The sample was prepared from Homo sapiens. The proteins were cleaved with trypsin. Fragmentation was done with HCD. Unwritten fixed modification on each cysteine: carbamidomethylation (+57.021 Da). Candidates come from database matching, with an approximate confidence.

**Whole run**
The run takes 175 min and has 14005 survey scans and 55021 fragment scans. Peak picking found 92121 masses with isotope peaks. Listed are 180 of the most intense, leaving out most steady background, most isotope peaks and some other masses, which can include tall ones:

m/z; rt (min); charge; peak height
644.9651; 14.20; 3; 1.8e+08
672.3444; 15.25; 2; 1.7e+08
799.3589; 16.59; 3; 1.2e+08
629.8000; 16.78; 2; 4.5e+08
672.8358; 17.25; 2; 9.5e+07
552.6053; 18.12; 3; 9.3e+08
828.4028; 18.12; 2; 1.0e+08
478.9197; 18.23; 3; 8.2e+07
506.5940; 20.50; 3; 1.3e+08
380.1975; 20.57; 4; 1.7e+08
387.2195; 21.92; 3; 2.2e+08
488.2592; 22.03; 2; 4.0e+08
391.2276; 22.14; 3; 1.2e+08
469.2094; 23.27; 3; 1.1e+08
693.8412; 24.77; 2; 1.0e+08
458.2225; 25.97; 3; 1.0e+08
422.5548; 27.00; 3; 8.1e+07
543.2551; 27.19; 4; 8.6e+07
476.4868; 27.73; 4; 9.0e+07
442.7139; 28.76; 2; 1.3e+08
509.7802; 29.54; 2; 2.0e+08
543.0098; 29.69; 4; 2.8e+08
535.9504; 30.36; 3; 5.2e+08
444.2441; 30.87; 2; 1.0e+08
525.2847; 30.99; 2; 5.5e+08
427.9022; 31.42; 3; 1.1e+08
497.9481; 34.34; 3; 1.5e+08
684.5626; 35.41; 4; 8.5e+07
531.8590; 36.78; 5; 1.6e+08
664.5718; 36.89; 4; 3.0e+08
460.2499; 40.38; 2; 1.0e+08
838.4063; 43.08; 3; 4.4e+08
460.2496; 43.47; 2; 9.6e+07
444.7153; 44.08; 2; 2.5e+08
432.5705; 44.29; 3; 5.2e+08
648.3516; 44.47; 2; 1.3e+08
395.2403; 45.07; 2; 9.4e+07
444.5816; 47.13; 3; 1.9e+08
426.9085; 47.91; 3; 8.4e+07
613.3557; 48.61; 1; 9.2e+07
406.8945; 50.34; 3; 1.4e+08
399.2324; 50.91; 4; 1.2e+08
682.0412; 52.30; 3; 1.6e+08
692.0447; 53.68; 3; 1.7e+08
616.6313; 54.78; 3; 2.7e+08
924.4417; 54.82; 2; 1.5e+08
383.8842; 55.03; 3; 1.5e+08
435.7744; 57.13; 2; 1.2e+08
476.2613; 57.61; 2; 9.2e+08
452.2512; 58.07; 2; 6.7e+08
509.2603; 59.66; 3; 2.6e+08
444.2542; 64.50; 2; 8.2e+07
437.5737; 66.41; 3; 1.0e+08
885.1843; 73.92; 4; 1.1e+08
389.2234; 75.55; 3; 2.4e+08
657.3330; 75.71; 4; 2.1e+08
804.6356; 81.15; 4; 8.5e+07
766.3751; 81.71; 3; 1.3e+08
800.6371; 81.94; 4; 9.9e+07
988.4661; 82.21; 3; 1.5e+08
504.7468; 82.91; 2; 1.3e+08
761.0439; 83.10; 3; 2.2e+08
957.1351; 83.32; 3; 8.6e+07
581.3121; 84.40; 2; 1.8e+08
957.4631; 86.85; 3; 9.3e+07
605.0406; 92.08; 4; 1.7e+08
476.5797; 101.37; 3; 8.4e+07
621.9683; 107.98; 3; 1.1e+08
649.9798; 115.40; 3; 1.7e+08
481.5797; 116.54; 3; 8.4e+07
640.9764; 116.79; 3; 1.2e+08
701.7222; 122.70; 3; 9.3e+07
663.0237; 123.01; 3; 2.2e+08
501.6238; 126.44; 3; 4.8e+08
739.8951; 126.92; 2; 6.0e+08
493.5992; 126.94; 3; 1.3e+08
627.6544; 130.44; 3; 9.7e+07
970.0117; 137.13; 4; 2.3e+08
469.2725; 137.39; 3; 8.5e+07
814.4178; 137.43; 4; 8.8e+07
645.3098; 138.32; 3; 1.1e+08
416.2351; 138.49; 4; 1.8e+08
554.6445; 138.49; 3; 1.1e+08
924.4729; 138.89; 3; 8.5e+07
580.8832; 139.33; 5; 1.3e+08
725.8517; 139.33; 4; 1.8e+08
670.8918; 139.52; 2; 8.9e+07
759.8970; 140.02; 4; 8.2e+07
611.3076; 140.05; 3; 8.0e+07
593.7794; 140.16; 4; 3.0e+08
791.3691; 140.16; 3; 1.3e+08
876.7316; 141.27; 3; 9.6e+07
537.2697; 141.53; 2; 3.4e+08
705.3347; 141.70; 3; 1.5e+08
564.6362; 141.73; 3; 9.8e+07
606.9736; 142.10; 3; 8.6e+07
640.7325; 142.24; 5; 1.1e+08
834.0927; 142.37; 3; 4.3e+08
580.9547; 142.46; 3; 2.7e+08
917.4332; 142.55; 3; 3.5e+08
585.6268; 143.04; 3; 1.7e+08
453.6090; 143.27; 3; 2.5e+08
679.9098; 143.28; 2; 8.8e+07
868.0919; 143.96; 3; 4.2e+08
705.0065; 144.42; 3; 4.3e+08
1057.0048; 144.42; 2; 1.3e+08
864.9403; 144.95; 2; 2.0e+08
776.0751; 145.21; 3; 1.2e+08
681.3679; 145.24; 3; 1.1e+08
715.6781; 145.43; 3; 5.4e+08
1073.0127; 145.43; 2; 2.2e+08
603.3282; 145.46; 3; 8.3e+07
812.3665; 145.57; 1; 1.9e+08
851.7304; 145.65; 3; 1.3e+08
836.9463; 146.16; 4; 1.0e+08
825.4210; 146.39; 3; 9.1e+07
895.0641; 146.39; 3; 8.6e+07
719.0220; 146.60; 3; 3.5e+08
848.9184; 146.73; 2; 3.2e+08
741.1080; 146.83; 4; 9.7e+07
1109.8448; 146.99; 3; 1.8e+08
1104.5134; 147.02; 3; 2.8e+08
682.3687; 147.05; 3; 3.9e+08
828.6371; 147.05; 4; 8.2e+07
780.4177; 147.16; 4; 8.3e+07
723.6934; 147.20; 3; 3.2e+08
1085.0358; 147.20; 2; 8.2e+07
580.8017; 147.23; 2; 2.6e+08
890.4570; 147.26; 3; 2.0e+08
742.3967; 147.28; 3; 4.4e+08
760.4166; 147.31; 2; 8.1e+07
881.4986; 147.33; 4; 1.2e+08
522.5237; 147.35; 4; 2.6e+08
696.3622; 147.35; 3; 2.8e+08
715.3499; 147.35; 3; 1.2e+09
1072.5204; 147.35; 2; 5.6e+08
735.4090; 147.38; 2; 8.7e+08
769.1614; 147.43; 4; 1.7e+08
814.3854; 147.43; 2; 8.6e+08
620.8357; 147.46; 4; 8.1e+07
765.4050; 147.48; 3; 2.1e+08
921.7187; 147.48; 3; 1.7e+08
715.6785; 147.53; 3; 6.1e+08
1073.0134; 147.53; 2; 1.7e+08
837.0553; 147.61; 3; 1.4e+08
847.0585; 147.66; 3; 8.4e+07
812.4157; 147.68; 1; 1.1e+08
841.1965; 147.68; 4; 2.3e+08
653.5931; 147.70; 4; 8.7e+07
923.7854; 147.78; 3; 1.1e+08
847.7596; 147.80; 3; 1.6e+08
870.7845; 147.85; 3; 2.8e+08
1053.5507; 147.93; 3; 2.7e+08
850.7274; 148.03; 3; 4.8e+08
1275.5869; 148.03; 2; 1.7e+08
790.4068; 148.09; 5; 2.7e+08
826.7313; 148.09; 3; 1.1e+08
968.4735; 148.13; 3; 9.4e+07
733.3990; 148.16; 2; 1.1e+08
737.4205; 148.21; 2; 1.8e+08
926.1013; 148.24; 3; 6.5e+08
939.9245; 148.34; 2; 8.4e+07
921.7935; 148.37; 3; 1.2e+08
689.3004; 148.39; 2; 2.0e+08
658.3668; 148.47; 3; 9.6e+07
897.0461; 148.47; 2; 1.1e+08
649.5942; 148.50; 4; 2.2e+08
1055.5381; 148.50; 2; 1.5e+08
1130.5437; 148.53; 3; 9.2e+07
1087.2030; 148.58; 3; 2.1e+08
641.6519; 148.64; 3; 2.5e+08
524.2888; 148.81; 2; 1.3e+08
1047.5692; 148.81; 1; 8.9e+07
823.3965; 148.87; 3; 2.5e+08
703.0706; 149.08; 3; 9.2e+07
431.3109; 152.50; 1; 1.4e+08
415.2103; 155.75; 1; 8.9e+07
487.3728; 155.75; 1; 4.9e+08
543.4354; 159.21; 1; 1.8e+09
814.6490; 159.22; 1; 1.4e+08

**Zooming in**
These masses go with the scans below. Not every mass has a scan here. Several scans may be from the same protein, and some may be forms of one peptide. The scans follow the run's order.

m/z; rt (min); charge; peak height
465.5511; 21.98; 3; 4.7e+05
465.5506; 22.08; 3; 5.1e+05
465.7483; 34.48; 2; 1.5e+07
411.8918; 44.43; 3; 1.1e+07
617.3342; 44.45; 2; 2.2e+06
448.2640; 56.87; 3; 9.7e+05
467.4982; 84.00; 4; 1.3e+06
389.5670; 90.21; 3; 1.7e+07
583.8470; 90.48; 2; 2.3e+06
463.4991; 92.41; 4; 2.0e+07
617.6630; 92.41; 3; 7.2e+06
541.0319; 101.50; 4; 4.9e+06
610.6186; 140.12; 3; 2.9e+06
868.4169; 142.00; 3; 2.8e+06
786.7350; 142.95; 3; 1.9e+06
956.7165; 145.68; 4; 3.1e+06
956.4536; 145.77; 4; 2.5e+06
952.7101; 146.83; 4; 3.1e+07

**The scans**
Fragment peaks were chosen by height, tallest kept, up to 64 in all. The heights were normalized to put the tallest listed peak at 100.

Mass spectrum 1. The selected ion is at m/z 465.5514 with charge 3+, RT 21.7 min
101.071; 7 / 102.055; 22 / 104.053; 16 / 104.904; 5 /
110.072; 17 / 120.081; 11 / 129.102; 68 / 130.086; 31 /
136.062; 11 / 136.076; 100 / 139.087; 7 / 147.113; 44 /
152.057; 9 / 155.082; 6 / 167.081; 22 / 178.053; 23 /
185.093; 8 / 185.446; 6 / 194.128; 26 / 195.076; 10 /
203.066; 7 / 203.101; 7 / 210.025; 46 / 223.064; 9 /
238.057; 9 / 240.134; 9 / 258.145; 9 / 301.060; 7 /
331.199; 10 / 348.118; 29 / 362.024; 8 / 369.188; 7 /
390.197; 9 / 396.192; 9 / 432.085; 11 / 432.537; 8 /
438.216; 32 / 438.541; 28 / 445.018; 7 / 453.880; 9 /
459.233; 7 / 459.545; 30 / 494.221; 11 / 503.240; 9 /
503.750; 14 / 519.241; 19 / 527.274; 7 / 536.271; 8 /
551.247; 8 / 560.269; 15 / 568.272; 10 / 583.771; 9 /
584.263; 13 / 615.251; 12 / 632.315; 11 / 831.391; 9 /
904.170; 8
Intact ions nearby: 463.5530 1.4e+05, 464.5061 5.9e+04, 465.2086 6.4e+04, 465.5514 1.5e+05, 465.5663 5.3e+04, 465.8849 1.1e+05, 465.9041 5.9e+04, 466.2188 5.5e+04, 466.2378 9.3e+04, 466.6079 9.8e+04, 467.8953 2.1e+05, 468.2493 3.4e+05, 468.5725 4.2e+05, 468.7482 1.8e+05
Possible peptides:
  QMERAM[+15.9949]LENEK | 90%
  QM[+15.9949]ERAMLENEK | 10%
The site of the modification is ambiguous.
Ions assigned (top candidate): 129.10 is y1-H2O | 147.11 is y1 | 130.09 is y1-NH3 | 459.55 is parent-H2O^3 | 102.06 is immonium E | 519.24 is y4 | 104.05 is immonium M | 503.75 is y8^2 | 632.32 is y5 | 494.22 is b8-H2O^2 | 568.27 is y9^2 | 390.20 is y3 | 258.15 is y2-H2O | 551.25 is b9-H2O^2 | 536.27 is y9-CH4SO^2 | 101.07 is a1

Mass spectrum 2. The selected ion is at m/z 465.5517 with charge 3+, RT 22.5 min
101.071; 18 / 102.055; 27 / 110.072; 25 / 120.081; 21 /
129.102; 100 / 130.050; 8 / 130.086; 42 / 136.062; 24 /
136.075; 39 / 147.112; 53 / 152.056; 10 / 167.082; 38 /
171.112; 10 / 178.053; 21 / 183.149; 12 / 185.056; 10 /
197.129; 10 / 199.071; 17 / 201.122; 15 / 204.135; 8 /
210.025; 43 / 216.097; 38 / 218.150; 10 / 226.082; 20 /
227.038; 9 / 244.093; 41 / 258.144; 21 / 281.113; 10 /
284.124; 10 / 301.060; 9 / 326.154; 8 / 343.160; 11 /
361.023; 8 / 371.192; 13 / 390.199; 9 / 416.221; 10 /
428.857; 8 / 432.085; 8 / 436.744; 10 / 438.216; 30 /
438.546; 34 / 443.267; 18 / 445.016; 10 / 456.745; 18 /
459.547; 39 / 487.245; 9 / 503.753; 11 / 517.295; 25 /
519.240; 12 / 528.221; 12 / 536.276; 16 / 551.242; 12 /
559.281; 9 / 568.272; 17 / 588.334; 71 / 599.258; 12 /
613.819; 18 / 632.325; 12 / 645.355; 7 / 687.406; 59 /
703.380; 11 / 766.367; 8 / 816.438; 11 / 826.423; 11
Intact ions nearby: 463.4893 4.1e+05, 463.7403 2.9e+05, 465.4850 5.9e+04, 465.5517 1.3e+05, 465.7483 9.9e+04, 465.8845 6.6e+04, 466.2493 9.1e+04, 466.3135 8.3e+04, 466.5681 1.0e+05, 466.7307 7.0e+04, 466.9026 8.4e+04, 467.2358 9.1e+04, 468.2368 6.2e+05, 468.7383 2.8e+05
The same precursor as scan 1. The peaks in common include that scan's y1, y3, y4, y5, y8^2 and y9^2.
Possible peptides:
  QMERAM[+15.9949]LENEK | 99%
Ions assigned: 129.10 is y1-H2O | 147.11 is y1 | 130.09 is y1-NH3 | 459.55 is parent-H2O^3 | 102.06 is immonium E | 258.14 is y2-H2O | 101.07 is a1 | 568.27 is y9^2 | 536.28 is y9-CH4SO^2 | 519.24 is y4 | 632.33 is y5 | 551.24 is b9-H2O^2 | 528.22 is b4-NH3 | 599.26 is b5-NH3 | 503.75 is y8^2 | 390.20 is y3
Probable second peptide in the scan: NEVAAEVAK [z=2] - 218.15 is y2 | 244.09 is b2 | 343.16 is b3 | 517.30 is y5 | 588.33 is y6 | 687.41 is y7

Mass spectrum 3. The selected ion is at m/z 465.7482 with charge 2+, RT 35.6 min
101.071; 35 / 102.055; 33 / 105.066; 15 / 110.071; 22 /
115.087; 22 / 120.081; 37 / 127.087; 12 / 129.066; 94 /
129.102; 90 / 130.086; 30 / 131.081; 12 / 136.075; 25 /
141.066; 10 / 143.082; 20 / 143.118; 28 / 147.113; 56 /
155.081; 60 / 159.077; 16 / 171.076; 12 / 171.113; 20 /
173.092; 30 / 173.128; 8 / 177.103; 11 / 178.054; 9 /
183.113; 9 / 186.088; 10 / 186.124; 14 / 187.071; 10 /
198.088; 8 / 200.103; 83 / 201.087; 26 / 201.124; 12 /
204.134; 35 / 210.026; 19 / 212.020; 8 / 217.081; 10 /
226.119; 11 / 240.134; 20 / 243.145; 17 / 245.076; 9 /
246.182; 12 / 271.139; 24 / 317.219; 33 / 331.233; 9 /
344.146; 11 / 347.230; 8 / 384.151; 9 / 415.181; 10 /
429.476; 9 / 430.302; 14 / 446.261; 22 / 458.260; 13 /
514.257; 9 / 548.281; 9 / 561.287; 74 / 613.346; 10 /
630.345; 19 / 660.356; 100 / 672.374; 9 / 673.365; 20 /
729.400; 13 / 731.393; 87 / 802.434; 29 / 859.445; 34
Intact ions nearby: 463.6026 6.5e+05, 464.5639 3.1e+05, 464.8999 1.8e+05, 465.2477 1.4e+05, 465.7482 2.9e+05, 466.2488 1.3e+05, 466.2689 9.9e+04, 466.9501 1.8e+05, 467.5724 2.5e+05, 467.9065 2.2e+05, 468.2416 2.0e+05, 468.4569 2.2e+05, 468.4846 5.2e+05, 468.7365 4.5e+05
Possible peptides: no reliable match

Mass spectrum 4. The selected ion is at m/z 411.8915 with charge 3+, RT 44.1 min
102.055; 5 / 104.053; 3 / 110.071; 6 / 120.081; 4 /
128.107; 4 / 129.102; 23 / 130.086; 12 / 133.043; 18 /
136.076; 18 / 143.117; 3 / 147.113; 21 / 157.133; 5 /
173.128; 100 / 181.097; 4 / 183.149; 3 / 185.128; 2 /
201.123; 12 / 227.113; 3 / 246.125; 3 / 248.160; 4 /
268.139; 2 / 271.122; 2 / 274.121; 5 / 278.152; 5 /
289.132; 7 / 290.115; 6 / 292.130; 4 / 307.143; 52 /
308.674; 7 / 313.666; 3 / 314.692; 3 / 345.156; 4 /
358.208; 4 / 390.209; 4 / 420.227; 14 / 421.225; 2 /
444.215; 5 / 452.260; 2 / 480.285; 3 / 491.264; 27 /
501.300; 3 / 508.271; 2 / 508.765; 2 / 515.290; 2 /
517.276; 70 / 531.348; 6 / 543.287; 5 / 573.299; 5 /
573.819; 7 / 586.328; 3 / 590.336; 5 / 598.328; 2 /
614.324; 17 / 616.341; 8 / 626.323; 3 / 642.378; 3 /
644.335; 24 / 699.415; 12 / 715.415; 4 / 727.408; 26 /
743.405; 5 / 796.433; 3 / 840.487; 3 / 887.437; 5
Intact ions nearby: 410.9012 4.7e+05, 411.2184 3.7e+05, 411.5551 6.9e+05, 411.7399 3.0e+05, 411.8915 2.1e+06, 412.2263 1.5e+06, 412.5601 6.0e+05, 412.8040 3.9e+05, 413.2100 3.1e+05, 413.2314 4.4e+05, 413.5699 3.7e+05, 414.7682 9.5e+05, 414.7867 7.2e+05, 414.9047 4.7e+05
Possible peptides:
  SLSREAVAICK | 99%
Ions assigned: 173.13 is a2 | 517.28 is y9^2 | 307.14 is y2 | 491.26 is y4 | 644.34 is b6 | 129.10 is y1-H2O | 147.11 is y1 | 133.04 is immonium C(cam) | 420.23 is y3 | 201.12 is b2 | 130.09 is y1-NH3 | 616.34 is a6 | 573.82 is y10^2 | 289.13 is y2-H2O | 290.12 is y2-NH3 | 102.06 is immonium E | 274.12 is internal IC | 157.13 is internal AI-CO | 573.30 is b5 | 743.41 is b7 | 590.34 is y5 | 345.16 is internal AIC | 313.67 is b6-H2O^2 | 796.43 is b8-H2O | 626.32 is b6-H2O | 246.13 is internal IC-CO | 508.77 is y9-NH3^2 | 508.27 is y9-H2O^2 | 185.13 is internal AI

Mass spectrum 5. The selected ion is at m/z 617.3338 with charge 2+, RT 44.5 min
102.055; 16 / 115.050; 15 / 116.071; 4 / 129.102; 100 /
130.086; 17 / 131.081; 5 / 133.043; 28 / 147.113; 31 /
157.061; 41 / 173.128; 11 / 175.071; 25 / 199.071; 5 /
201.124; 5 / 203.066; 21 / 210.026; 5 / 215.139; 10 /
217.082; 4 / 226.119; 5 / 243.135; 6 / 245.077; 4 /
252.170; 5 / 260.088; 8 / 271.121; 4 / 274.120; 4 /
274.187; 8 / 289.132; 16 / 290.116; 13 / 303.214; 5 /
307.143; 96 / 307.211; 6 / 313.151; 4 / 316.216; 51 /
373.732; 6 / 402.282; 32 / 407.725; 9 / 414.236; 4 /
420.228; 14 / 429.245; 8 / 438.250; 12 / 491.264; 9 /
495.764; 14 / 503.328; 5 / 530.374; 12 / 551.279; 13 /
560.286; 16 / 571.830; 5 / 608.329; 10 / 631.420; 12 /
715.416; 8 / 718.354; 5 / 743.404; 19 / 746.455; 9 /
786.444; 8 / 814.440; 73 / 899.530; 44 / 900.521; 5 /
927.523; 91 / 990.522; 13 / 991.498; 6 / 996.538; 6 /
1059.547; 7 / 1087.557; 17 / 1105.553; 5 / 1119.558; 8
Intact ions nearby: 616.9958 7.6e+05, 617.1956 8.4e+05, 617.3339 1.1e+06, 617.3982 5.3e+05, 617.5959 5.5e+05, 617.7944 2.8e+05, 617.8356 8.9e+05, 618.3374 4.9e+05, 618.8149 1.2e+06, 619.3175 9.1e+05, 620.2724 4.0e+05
The same neutral mass as scan 4, at another charge and at about the same time. Recurring here: that scan's b2, b7, y1, y2, y3 and y4.
Possible peptides:
  SLSREAVAICK | 99%
Ions assigned: 129.10 is y1-H2O | 307.14 is y2 | 927.52 is b9 | 814.44 is b8 | 899.53 is a9 | 147.11 is y1 | 133.04 is immonium C(cam) | 743.40 is b7 | 130.09 is y1-NH3 | 1087.56 is b10 | 102.06 is immonium E | 289.13 is y2-H2O | 420.23 is y3 | 290.12 is y2-NH3 | 173.13 is a2 | 608.33 is parent-H2O^2 | 491.26 is y4 | 407.73 is b8^2 | 786.44 is a8 | 201.12 is b2

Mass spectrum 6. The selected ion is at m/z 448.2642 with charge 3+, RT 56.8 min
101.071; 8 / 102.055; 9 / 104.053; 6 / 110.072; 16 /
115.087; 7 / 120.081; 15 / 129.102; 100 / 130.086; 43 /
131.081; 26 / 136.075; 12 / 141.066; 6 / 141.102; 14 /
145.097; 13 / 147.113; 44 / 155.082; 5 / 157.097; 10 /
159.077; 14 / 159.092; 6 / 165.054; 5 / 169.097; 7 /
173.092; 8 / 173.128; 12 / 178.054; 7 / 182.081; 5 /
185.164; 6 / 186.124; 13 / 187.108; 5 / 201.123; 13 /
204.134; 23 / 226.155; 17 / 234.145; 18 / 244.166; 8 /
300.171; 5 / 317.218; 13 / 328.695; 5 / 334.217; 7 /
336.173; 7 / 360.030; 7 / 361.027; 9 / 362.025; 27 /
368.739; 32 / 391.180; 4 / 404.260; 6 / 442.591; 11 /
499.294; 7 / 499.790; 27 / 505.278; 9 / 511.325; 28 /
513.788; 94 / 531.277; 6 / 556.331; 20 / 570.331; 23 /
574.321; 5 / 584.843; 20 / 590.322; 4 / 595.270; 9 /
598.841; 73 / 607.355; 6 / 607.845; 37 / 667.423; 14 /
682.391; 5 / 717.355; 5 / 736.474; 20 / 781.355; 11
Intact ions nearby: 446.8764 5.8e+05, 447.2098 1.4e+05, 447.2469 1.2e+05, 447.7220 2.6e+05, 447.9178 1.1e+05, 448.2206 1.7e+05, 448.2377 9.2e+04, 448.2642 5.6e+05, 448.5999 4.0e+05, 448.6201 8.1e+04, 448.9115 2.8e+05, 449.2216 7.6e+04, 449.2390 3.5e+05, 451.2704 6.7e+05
Possible peptides:
  RITERLGAELGK | 99%
Ions assigned: 129.10 is y1-H2O | 513.79 is b9^2 | 598.84 is b11^2 | 147.11 is y1 | 130.09 is y1-NH3 | 570.33 is b10^2 | 204.13 is y2 | 584.84 is y11-H2O^2 | 317.22 is y3 | 186.12 is b3^2 | 442.59 is parent-NH3^3 | 505.28 is b9-NH3^2 | 102.06 is immonium E | 328.70 is b5^2 | 187.11 is y2-NH3 | 574.32 is y6 | 590.32 is b11-NH3^2

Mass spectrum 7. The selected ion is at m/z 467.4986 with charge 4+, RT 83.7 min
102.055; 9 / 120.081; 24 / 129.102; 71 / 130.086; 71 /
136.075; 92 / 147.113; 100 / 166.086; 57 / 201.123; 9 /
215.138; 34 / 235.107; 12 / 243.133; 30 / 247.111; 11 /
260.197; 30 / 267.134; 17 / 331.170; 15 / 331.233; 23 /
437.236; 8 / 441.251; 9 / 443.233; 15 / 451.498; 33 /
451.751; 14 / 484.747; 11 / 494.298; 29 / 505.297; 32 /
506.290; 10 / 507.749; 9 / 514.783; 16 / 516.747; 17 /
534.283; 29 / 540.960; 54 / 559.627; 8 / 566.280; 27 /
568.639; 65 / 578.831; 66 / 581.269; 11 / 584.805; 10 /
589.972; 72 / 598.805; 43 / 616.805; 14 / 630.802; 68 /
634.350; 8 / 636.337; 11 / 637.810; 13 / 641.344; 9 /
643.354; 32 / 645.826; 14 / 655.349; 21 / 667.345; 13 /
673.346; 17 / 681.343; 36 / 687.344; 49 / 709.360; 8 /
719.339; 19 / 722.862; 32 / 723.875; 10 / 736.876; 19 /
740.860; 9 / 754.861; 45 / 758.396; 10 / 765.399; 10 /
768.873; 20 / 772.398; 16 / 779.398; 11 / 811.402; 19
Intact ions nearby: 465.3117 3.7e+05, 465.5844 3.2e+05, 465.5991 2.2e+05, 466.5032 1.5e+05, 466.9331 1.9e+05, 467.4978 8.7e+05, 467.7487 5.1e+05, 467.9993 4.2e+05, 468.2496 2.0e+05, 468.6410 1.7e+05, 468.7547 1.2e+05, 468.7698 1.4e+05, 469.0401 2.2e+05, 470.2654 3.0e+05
Possible peptides:
  VM[+15.9949]LAERRGSDELYAIK | 99%
Ions assigned: 147.11 is y1 | 136.08 is immonium Y | 589.97 is y15^3 | 130.09 is y1-NH3 | 129.10 is y1-H2O | 630.80 is b11^2 | 540.96 is y14^3 | 687.34 is b12^2 | 451.50 is parent-CH4SO^4 | 260.20 is y2 | 494.30 is y4 | 566.28 is b10^2 | 331.23 is y3 | 768.87 is b13^2 | 451.75 is parent-CH4SO^4+i | 247.11 is b2 | 102.06 is immonium E

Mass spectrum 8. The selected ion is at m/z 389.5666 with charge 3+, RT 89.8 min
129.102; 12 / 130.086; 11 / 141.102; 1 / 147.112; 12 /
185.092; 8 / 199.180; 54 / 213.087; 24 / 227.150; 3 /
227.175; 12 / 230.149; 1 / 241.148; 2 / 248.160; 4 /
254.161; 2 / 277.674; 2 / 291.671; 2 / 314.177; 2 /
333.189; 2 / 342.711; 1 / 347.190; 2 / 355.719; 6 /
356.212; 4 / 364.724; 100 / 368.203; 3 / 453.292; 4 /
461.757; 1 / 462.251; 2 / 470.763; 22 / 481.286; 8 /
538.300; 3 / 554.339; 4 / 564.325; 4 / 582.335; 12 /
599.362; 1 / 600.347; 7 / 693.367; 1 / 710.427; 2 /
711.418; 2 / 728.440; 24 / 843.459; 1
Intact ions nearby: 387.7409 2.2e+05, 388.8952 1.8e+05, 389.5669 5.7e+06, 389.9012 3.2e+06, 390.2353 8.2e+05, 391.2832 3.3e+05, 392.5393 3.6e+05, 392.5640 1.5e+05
Possible peptides:
  LIPDPRNLTK | 99%
Ions assigned: 364.72 is y6^2 | 199.18 is a2 | 728.44 is y6 | 213.09 is internal PD | 470.76 is y8^2 | 147.11 is y1 | 582.34 is internal PRNLT | 227.18 is b2 | 129.10 is y1-H2O | 130.09 is y1-NH3 | 185.09 is internal PD-CO | 481.29 is internal PRNL | 355.72 is y6-H2O^2 | 356.21 is y6-NH3^2 | 248.16 is y2 | 368.20 is internal PRN | 710.43 is y6-H2O | 254.16 is internal PR | 711.42 is y6-NH3 | 314.18 is y8^3 | 462.25 is y8-NH3^2 | 230.15 is y2-H2O | 461.76 is y8-H2O^2 | 693.37 is internal PDPRNL | 843.46 is y7

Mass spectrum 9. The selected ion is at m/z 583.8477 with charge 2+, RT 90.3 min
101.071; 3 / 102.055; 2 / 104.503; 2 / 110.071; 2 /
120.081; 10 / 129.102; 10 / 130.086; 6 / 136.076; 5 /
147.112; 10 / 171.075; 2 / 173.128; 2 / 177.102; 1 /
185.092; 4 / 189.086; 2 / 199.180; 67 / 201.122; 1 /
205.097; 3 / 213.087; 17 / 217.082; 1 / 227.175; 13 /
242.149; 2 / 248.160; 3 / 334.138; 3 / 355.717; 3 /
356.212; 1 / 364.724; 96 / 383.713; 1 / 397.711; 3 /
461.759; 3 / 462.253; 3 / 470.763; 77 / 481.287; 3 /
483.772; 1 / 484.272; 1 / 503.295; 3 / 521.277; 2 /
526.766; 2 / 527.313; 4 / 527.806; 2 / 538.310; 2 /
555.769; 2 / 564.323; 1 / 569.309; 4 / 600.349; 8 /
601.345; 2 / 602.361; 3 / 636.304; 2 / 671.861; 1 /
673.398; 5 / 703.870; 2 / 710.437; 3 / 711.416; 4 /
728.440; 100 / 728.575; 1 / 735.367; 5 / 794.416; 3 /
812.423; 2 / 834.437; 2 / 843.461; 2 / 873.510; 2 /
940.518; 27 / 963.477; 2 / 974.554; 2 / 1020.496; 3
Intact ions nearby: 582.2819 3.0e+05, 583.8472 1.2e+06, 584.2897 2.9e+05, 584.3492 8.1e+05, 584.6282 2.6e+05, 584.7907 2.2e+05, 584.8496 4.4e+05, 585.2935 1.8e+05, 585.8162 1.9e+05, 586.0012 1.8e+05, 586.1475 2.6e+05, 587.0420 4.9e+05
Same neutral mass as scan 8, in a different charge state. Recurring here: that scan's b2, y1, y2, y6, y6^2, y7 and y8^2.
Possible peptides:
  LIPDPRNLTK | 99%
Ions assigned: 728.44 is y6 | 364.72 is y6^2 | 470.76 is y8^2 | 199.18 is a2 | 940.52 is y8 | 213.09 is internal PD | 227.18 is b2 | 147.11 is y1 | 129.10 is y1-H2O | 130.09 is y1-NH3 | 185.09 is internal PD-CO | 711.42 is y6-NH3 | 248.16 is y2 | 461.76 is y8-H2O^2 | 355.72 is y6-H2O^2 | 481.29 is internal PRNL | 462.25 is y8-NH3^2 | 843.46 is y7 | 356.21 is y6-NH3^2

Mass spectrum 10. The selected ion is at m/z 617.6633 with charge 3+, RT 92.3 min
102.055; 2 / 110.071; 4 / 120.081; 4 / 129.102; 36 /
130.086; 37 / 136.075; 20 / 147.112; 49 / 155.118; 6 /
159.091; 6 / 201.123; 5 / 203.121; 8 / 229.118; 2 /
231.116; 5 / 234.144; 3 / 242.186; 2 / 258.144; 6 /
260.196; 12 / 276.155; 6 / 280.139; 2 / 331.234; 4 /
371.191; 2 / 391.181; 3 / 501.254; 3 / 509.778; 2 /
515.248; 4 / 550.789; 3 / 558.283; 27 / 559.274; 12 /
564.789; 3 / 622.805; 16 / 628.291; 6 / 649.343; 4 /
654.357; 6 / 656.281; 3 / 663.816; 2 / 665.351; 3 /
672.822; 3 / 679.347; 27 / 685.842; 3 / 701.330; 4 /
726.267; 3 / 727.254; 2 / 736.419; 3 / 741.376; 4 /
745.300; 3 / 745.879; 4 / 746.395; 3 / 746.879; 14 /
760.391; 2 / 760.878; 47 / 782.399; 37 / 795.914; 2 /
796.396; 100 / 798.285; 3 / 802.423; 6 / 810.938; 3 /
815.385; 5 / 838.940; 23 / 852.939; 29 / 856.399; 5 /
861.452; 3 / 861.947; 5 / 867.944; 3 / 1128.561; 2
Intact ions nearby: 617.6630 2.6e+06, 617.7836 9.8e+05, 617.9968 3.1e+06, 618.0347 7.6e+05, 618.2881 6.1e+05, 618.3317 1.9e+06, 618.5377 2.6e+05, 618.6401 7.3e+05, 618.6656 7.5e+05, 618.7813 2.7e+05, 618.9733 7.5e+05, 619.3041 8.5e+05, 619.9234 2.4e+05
Relative to scan 7, this peptide measures about 16.00 Da lighter. Recurring here: that scan's y1, y2 and y3. Moved by the same mass, divided by the ion's charge: that scan's b2 to 231.12, b10^2 to 558.28, b11^2 to 622.81, b12^2 to 679.35, b13^2 to 760.88.
Possible peptides:
  VMLAERRGSDELYAIK | 99%
Ions assigned: 796.40 is b14^2 | 147.11 is y1 | 760.88 is b13^2 | 130.09 is y1-NH3 | 129.10 is y1-H2O | 852.94 is b15^2 | 679.35 is b12^2 | 558.28 is b10^2 | 136.08 is immonium Y | 622.81 is b11^2 | 260.20 is y2 | 203.12 is a2 | 654.36 is y11^2 | 802.42 is y14-NH3^2 | 231.12 is b2 | 331.23 is y3 | 745.88 is y13-NH3^2 | 867.94 is y15-NH3^2 | 810.94 is y14^2 | 736.42 is y6 | 242.19 is y2-H2O | 102.06 is immonium E

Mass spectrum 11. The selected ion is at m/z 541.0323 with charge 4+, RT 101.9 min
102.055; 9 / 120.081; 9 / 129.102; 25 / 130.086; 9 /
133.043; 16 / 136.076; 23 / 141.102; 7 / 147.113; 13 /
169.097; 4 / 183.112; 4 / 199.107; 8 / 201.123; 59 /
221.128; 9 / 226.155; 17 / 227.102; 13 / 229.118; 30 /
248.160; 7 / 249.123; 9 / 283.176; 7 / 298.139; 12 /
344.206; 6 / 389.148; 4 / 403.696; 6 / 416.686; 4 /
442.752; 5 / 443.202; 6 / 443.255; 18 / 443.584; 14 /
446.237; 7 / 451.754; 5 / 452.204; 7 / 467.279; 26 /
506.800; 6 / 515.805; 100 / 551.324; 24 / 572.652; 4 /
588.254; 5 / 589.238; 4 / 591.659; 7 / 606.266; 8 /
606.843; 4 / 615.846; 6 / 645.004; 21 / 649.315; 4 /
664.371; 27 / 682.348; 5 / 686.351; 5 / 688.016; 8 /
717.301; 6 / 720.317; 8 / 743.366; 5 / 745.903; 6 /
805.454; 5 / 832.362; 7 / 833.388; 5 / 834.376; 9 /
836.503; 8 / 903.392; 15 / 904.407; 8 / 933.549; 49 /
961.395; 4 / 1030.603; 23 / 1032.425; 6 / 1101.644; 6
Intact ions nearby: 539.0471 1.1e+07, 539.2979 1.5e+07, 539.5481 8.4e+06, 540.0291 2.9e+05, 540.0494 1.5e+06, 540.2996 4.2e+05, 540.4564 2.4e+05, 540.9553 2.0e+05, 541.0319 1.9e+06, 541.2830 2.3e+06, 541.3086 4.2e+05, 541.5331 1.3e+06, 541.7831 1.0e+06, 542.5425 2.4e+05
Possible peptides:
  VECGPKYPEAPPSVRFVTK | 99%
Ions assigned: 515.81 is y9^2 | 201.12 is a2 | 933.55 is y8 | 229.12 is b2 | 664.37 is y12^2 | 467.28 is y8^2 | 129.10 is y1-H2O | 551.32 is y10^2 | 1030.60 is y9 | 136.08 is immonium Y | 645.00 is y17^3 | 226.16 is internal PK | 133.04 is immonium C(cam) | 227.10 is internal PE | 147.11 is y1 | 298.14 is internal PEA | 120.08 is immonium F | 130.09 is y1-NH3 | 102.06 is immonium E | 834.38 is b7 | 688.02 is y18^3 | 199.11 is internal PE-CO | 836.50 is y7 | 248.16 is y2 | 141.10 is internal AP-CO | 446.24 is internal GPKY | 591.66 is y16^3 | 283.18 is internal GPK | 344.21 is y9^3 | 506.80 is y9-H2O^2 | 1101.64 is y10 | 615.85 is y11^2 | 745.90 is y13^2 | 686.35 is internal PKYPEA | 169.10 is internal AP | 389.15 is b3 | 572.65 is y15^3 | 606.84 is y11-H2O^2

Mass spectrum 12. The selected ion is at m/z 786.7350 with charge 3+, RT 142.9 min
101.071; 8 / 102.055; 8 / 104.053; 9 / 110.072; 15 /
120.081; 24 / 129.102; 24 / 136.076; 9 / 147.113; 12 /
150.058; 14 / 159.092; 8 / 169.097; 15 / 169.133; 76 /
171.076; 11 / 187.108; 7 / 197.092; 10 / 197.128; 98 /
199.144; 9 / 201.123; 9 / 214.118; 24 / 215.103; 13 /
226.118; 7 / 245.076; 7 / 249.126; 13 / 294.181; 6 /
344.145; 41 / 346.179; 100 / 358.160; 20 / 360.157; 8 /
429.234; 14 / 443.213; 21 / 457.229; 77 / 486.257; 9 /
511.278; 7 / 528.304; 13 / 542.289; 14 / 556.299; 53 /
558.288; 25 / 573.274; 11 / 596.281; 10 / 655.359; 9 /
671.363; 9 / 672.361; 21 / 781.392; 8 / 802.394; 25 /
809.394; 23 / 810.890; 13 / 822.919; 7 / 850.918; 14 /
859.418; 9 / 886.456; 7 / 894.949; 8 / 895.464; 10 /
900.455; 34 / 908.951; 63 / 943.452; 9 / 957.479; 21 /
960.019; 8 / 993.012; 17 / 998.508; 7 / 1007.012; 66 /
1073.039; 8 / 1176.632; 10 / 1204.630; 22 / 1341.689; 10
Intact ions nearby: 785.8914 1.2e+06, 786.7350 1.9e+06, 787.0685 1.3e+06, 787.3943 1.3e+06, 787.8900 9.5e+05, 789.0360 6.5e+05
Possible peptides:
  VNPDFVHPDARSPTSPVPVPVM | 90%
Ions assigned: 346.18 is y3 | 1007.01 is b19^2 | 908.95 is b17^2 | 214.12 is b2 | 120.08 is immonium F | 809.39 is b7 | 957.48 is b18^2 | 110.07 is immonium H | 150.06 is y1 | 249.13 is y2 | 810.89 is b15^2 | 596.28 is internal PDFVH | 197.09 is b2-NH3 | 859.42 is b16^2 | 104.05 is immonium M | 360.16 is internal PDF | 1073.04 is y20^2 | 998.51 is b19-NH3^2 | 294.18 is internal PVP

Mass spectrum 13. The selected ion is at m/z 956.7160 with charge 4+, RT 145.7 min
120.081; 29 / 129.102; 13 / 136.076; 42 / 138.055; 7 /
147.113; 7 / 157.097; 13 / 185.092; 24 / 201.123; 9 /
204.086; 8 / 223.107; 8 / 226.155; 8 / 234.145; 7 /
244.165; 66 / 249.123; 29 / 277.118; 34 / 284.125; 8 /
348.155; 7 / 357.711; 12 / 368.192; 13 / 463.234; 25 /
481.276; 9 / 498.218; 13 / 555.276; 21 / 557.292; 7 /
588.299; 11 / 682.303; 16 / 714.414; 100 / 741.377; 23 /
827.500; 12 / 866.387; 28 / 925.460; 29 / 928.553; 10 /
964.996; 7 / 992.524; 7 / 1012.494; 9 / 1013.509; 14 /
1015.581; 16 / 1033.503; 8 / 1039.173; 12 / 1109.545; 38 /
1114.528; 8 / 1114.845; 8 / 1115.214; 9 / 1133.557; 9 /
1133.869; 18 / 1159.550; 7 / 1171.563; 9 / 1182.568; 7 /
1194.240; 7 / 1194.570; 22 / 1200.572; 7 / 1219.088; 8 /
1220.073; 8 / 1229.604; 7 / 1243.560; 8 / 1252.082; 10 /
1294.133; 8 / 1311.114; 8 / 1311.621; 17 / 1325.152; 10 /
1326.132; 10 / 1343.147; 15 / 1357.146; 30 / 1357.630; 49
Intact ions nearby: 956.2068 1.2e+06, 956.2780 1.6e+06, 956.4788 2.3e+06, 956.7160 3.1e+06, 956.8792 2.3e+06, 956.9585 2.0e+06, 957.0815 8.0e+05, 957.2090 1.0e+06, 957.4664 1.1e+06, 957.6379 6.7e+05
Possible peptides:
  FEACNYPLELYERVRM[+15.9949]GPSSSPIPSPSPSPTDPK at M+2 | 50%
  FEACNYPLELYERVRMGP[+15.9949]SSSPIPSPSPSPTDPK at M+2 | 15%
  FEACNYPLELYERVRMGPSSSP[+15.9949]IPSPSPSPTDPK at M+2 | 10%
  FEACNYP[+15.9949]LELYERVRMGPSSSPIPSPSPSPTDPK at M+2 | 10%
The site of the modification is ambiguous.
Ions assigned (top candidate): 244.17 is y2 | 136.08 is immonium Y | 1109.55 is y11 | 277.12 is b2 | 1357.15 is b23^2 | 249.12 is a2 | 120.08 is immonium F | 925.46 is y9 | 463.23 is y9^2 | 741.38 is y7 | 555.28 is y11^2 | 129.10 is y1-H2O | 498.22 is internal PSPTD | 1252.08 is b21^2 | 1012.49 is y10 | 226.16 is y2-H2O | 1243.56 is b21-NH3^2 | 147.11 is y1 | 348.16 is b3 | 557.29 is y5 | 1182.57 is y32^3

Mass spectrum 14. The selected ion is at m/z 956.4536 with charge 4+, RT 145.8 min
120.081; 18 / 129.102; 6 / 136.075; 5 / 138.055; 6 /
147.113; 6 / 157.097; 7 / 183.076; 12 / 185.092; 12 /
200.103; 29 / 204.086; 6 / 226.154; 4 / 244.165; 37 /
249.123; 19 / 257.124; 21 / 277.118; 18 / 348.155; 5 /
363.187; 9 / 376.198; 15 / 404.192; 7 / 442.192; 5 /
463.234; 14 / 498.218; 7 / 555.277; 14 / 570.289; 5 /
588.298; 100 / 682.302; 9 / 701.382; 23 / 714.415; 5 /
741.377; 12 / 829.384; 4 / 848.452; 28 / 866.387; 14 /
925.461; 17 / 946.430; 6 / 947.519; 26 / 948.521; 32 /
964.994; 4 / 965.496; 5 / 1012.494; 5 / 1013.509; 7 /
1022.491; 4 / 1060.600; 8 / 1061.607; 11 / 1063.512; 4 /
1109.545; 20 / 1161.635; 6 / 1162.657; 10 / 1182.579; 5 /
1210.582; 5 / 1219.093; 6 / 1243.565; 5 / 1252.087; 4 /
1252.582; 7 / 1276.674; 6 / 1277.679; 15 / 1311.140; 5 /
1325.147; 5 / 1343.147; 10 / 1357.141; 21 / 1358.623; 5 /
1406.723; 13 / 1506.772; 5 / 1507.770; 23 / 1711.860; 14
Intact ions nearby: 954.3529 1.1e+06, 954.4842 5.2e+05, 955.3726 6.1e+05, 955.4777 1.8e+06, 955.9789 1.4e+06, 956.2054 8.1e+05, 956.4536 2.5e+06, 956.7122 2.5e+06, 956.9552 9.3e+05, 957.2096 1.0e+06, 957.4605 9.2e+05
Possible peptides:
  FEACNYPLELYERVRM[+15.9949]GPSSSPIPSPSPSPTDPK at M+1 | 50%
  FEACNYPLELYERVRMGP[+15.9949]SSSPIPSPSPSPTDPK at M+1 | 15%
  FEACN[+0.9840]YPLELYERVRM[+15.9949]GPSSSPIPSPSPSPTDPK | 10%
  FEACNYP[+15.9949]LELYERVRMGPSSSPIPSPSPSPTDPK at M+1 | 5%
Ions assigned (top candidate): 244.17 is y2 | 1357.14 is b23^2 | 1109.55 is y11 | 249.12 is a2 | 277.12 is b2 | 120.08 is immonium F | 925.46 is y9 | 463.23 is y9^2 | 555.28 is y11^2 | 1406.72 is y14 | 741.38 is y7 | 498.22 is internal PSPTD | 147.11 is y1 | 129.10 is y1-H2O | 136.08 is immonium Y | 348.16 is b3 | 1182.58 is y32^3 | 1243.57 is b21-NH3^2 | 1012.49 is y10 | 226.15 is y2-H2O

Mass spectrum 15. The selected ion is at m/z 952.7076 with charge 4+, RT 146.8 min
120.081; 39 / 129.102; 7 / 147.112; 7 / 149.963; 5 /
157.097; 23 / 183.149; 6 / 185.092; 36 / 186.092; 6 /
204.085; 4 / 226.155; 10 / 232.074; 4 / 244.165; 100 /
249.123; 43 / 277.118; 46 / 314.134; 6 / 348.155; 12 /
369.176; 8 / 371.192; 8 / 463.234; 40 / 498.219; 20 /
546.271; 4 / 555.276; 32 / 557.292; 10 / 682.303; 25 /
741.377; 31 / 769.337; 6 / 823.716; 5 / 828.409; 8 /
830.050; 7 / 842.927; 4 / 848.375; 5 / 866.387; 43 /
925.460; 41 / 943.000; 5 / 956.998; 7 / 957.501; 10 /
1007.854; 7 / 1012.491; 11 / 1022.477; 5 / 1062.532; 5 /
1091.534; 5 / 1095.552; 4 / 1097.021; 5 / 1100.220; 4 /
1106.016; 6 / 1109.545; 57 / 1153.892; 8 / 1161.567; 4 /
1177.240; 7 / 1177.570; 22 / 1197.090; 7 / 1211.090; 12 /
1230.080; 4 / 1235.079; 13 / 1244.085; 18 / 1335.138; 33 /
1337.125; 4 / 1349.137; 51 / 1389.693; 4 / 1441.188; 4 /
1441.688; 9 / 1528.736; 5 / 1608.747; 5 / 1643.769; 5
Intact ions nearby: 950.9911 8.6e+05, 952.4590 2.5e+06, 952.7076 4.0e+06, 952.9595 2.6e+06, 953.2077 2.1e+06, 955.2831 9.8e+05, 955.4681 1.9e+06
Possible peptides:
  FEACNYPLELYERVRMGPSSSPIPSPSPSPTDPK at M+2 | 90%
Ions assigned: 244.17 is y2 | 1109.55 is y11 | 1349.14 is b23^2 | 277.12 is b2 | 249.12 is a2 | 925.46 is y9 | 463.23 is y9^2 | 120.08 is immonium F | 185.09 is internal PS | 555.28 is y11^2 | 741.38 is y7 | 157.10 is internal PS-CO | 1177.57 is y32^3+i | 498.22 is internal PSPTD | 1235.08 is b21-H2O^2 | 348.16 is b3 | 1012.49 is y10 | 226.16 is y2-H2O | 557.29 is y5 | 1441.69 is b25^2+i | 371.19 is y7^2 | 828.41 is y8 | 369.18 is internal PSPS | 129.10 is y1-H2O | 1177.24 is y32^3 | 1007.85 is y28^3 | 147.11 is y1 | 314.13 is internal PTD | 1022.48 is b27^3 | 1091.53 is y11-H2O | 1441.19 is b25^2 | 546.27 is y11-H2O^2 | 232.07 is internal AC | 1389.69 is y14-NH3 | 1100.22 is y30^3

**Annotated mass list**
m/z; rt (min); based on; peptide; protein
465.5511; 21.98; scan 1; QMERAM[+15.9949]LENEK (site uncertain); MSN
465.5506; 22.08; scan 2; QMERAM[+15.9949]LENEK; MSN
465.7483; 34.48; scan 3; unknown; -
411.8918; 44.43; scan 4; SLSREAVAICK; PRKCG
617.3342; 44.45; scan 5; SLSREAVAICK; PRKCG
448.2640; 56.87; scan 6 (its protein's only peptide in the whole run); RITERLGAELGK; PRPSAP1 (rests on one peptide)
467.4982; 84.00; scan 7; VM[+15.9949]LAERRGSDELYAIK; PRKCG
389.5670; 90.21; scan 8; LIPDPRNLTK; PRKCG
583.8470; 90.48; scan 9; LIPDPRNLTK; PRKCG
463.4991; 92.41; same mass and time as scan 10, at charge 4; VMLAERRGSDELYAIK; PRKCG
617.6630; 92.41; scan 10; VMLAERRGSDELYAIK; PRKCG
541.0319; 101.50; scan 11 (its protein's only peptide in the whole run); VECGPKYPEAPPSVRFVTK; UBE2V2 (rests on one peptide)
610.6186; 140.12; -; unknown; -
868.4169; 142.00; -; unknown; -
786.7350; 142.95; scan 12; VNPDFVHPDARSPTSPVPVPVM; PRKCG
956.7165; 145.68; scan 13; FEACNYPLELYERVRM[+15.9949]GPSSSPIPSPSPSPTDPK at M+2 (site uncertain); PRKCG
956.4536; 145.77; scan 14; FEACNYPLELYERVRM[+15.9949]GPSSSPIPSPSPSPTDPK at M+1 (modification uncertain); PRKCG
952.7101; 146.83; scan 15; FEACNYPLELYERVRMGPSSSPIPSPSPSPTDPK at M+2; PRKCG

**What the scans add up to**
- Scans 4, 5, 7, 8, 9, 10, 12, 13, 14 and 15: 5 peptides of Protein kinase C gamma type (PRKCG, P05129). These scans cover residues 200-209, 302-335, 365-380, 577-587 and 676-697 of its 697 residues.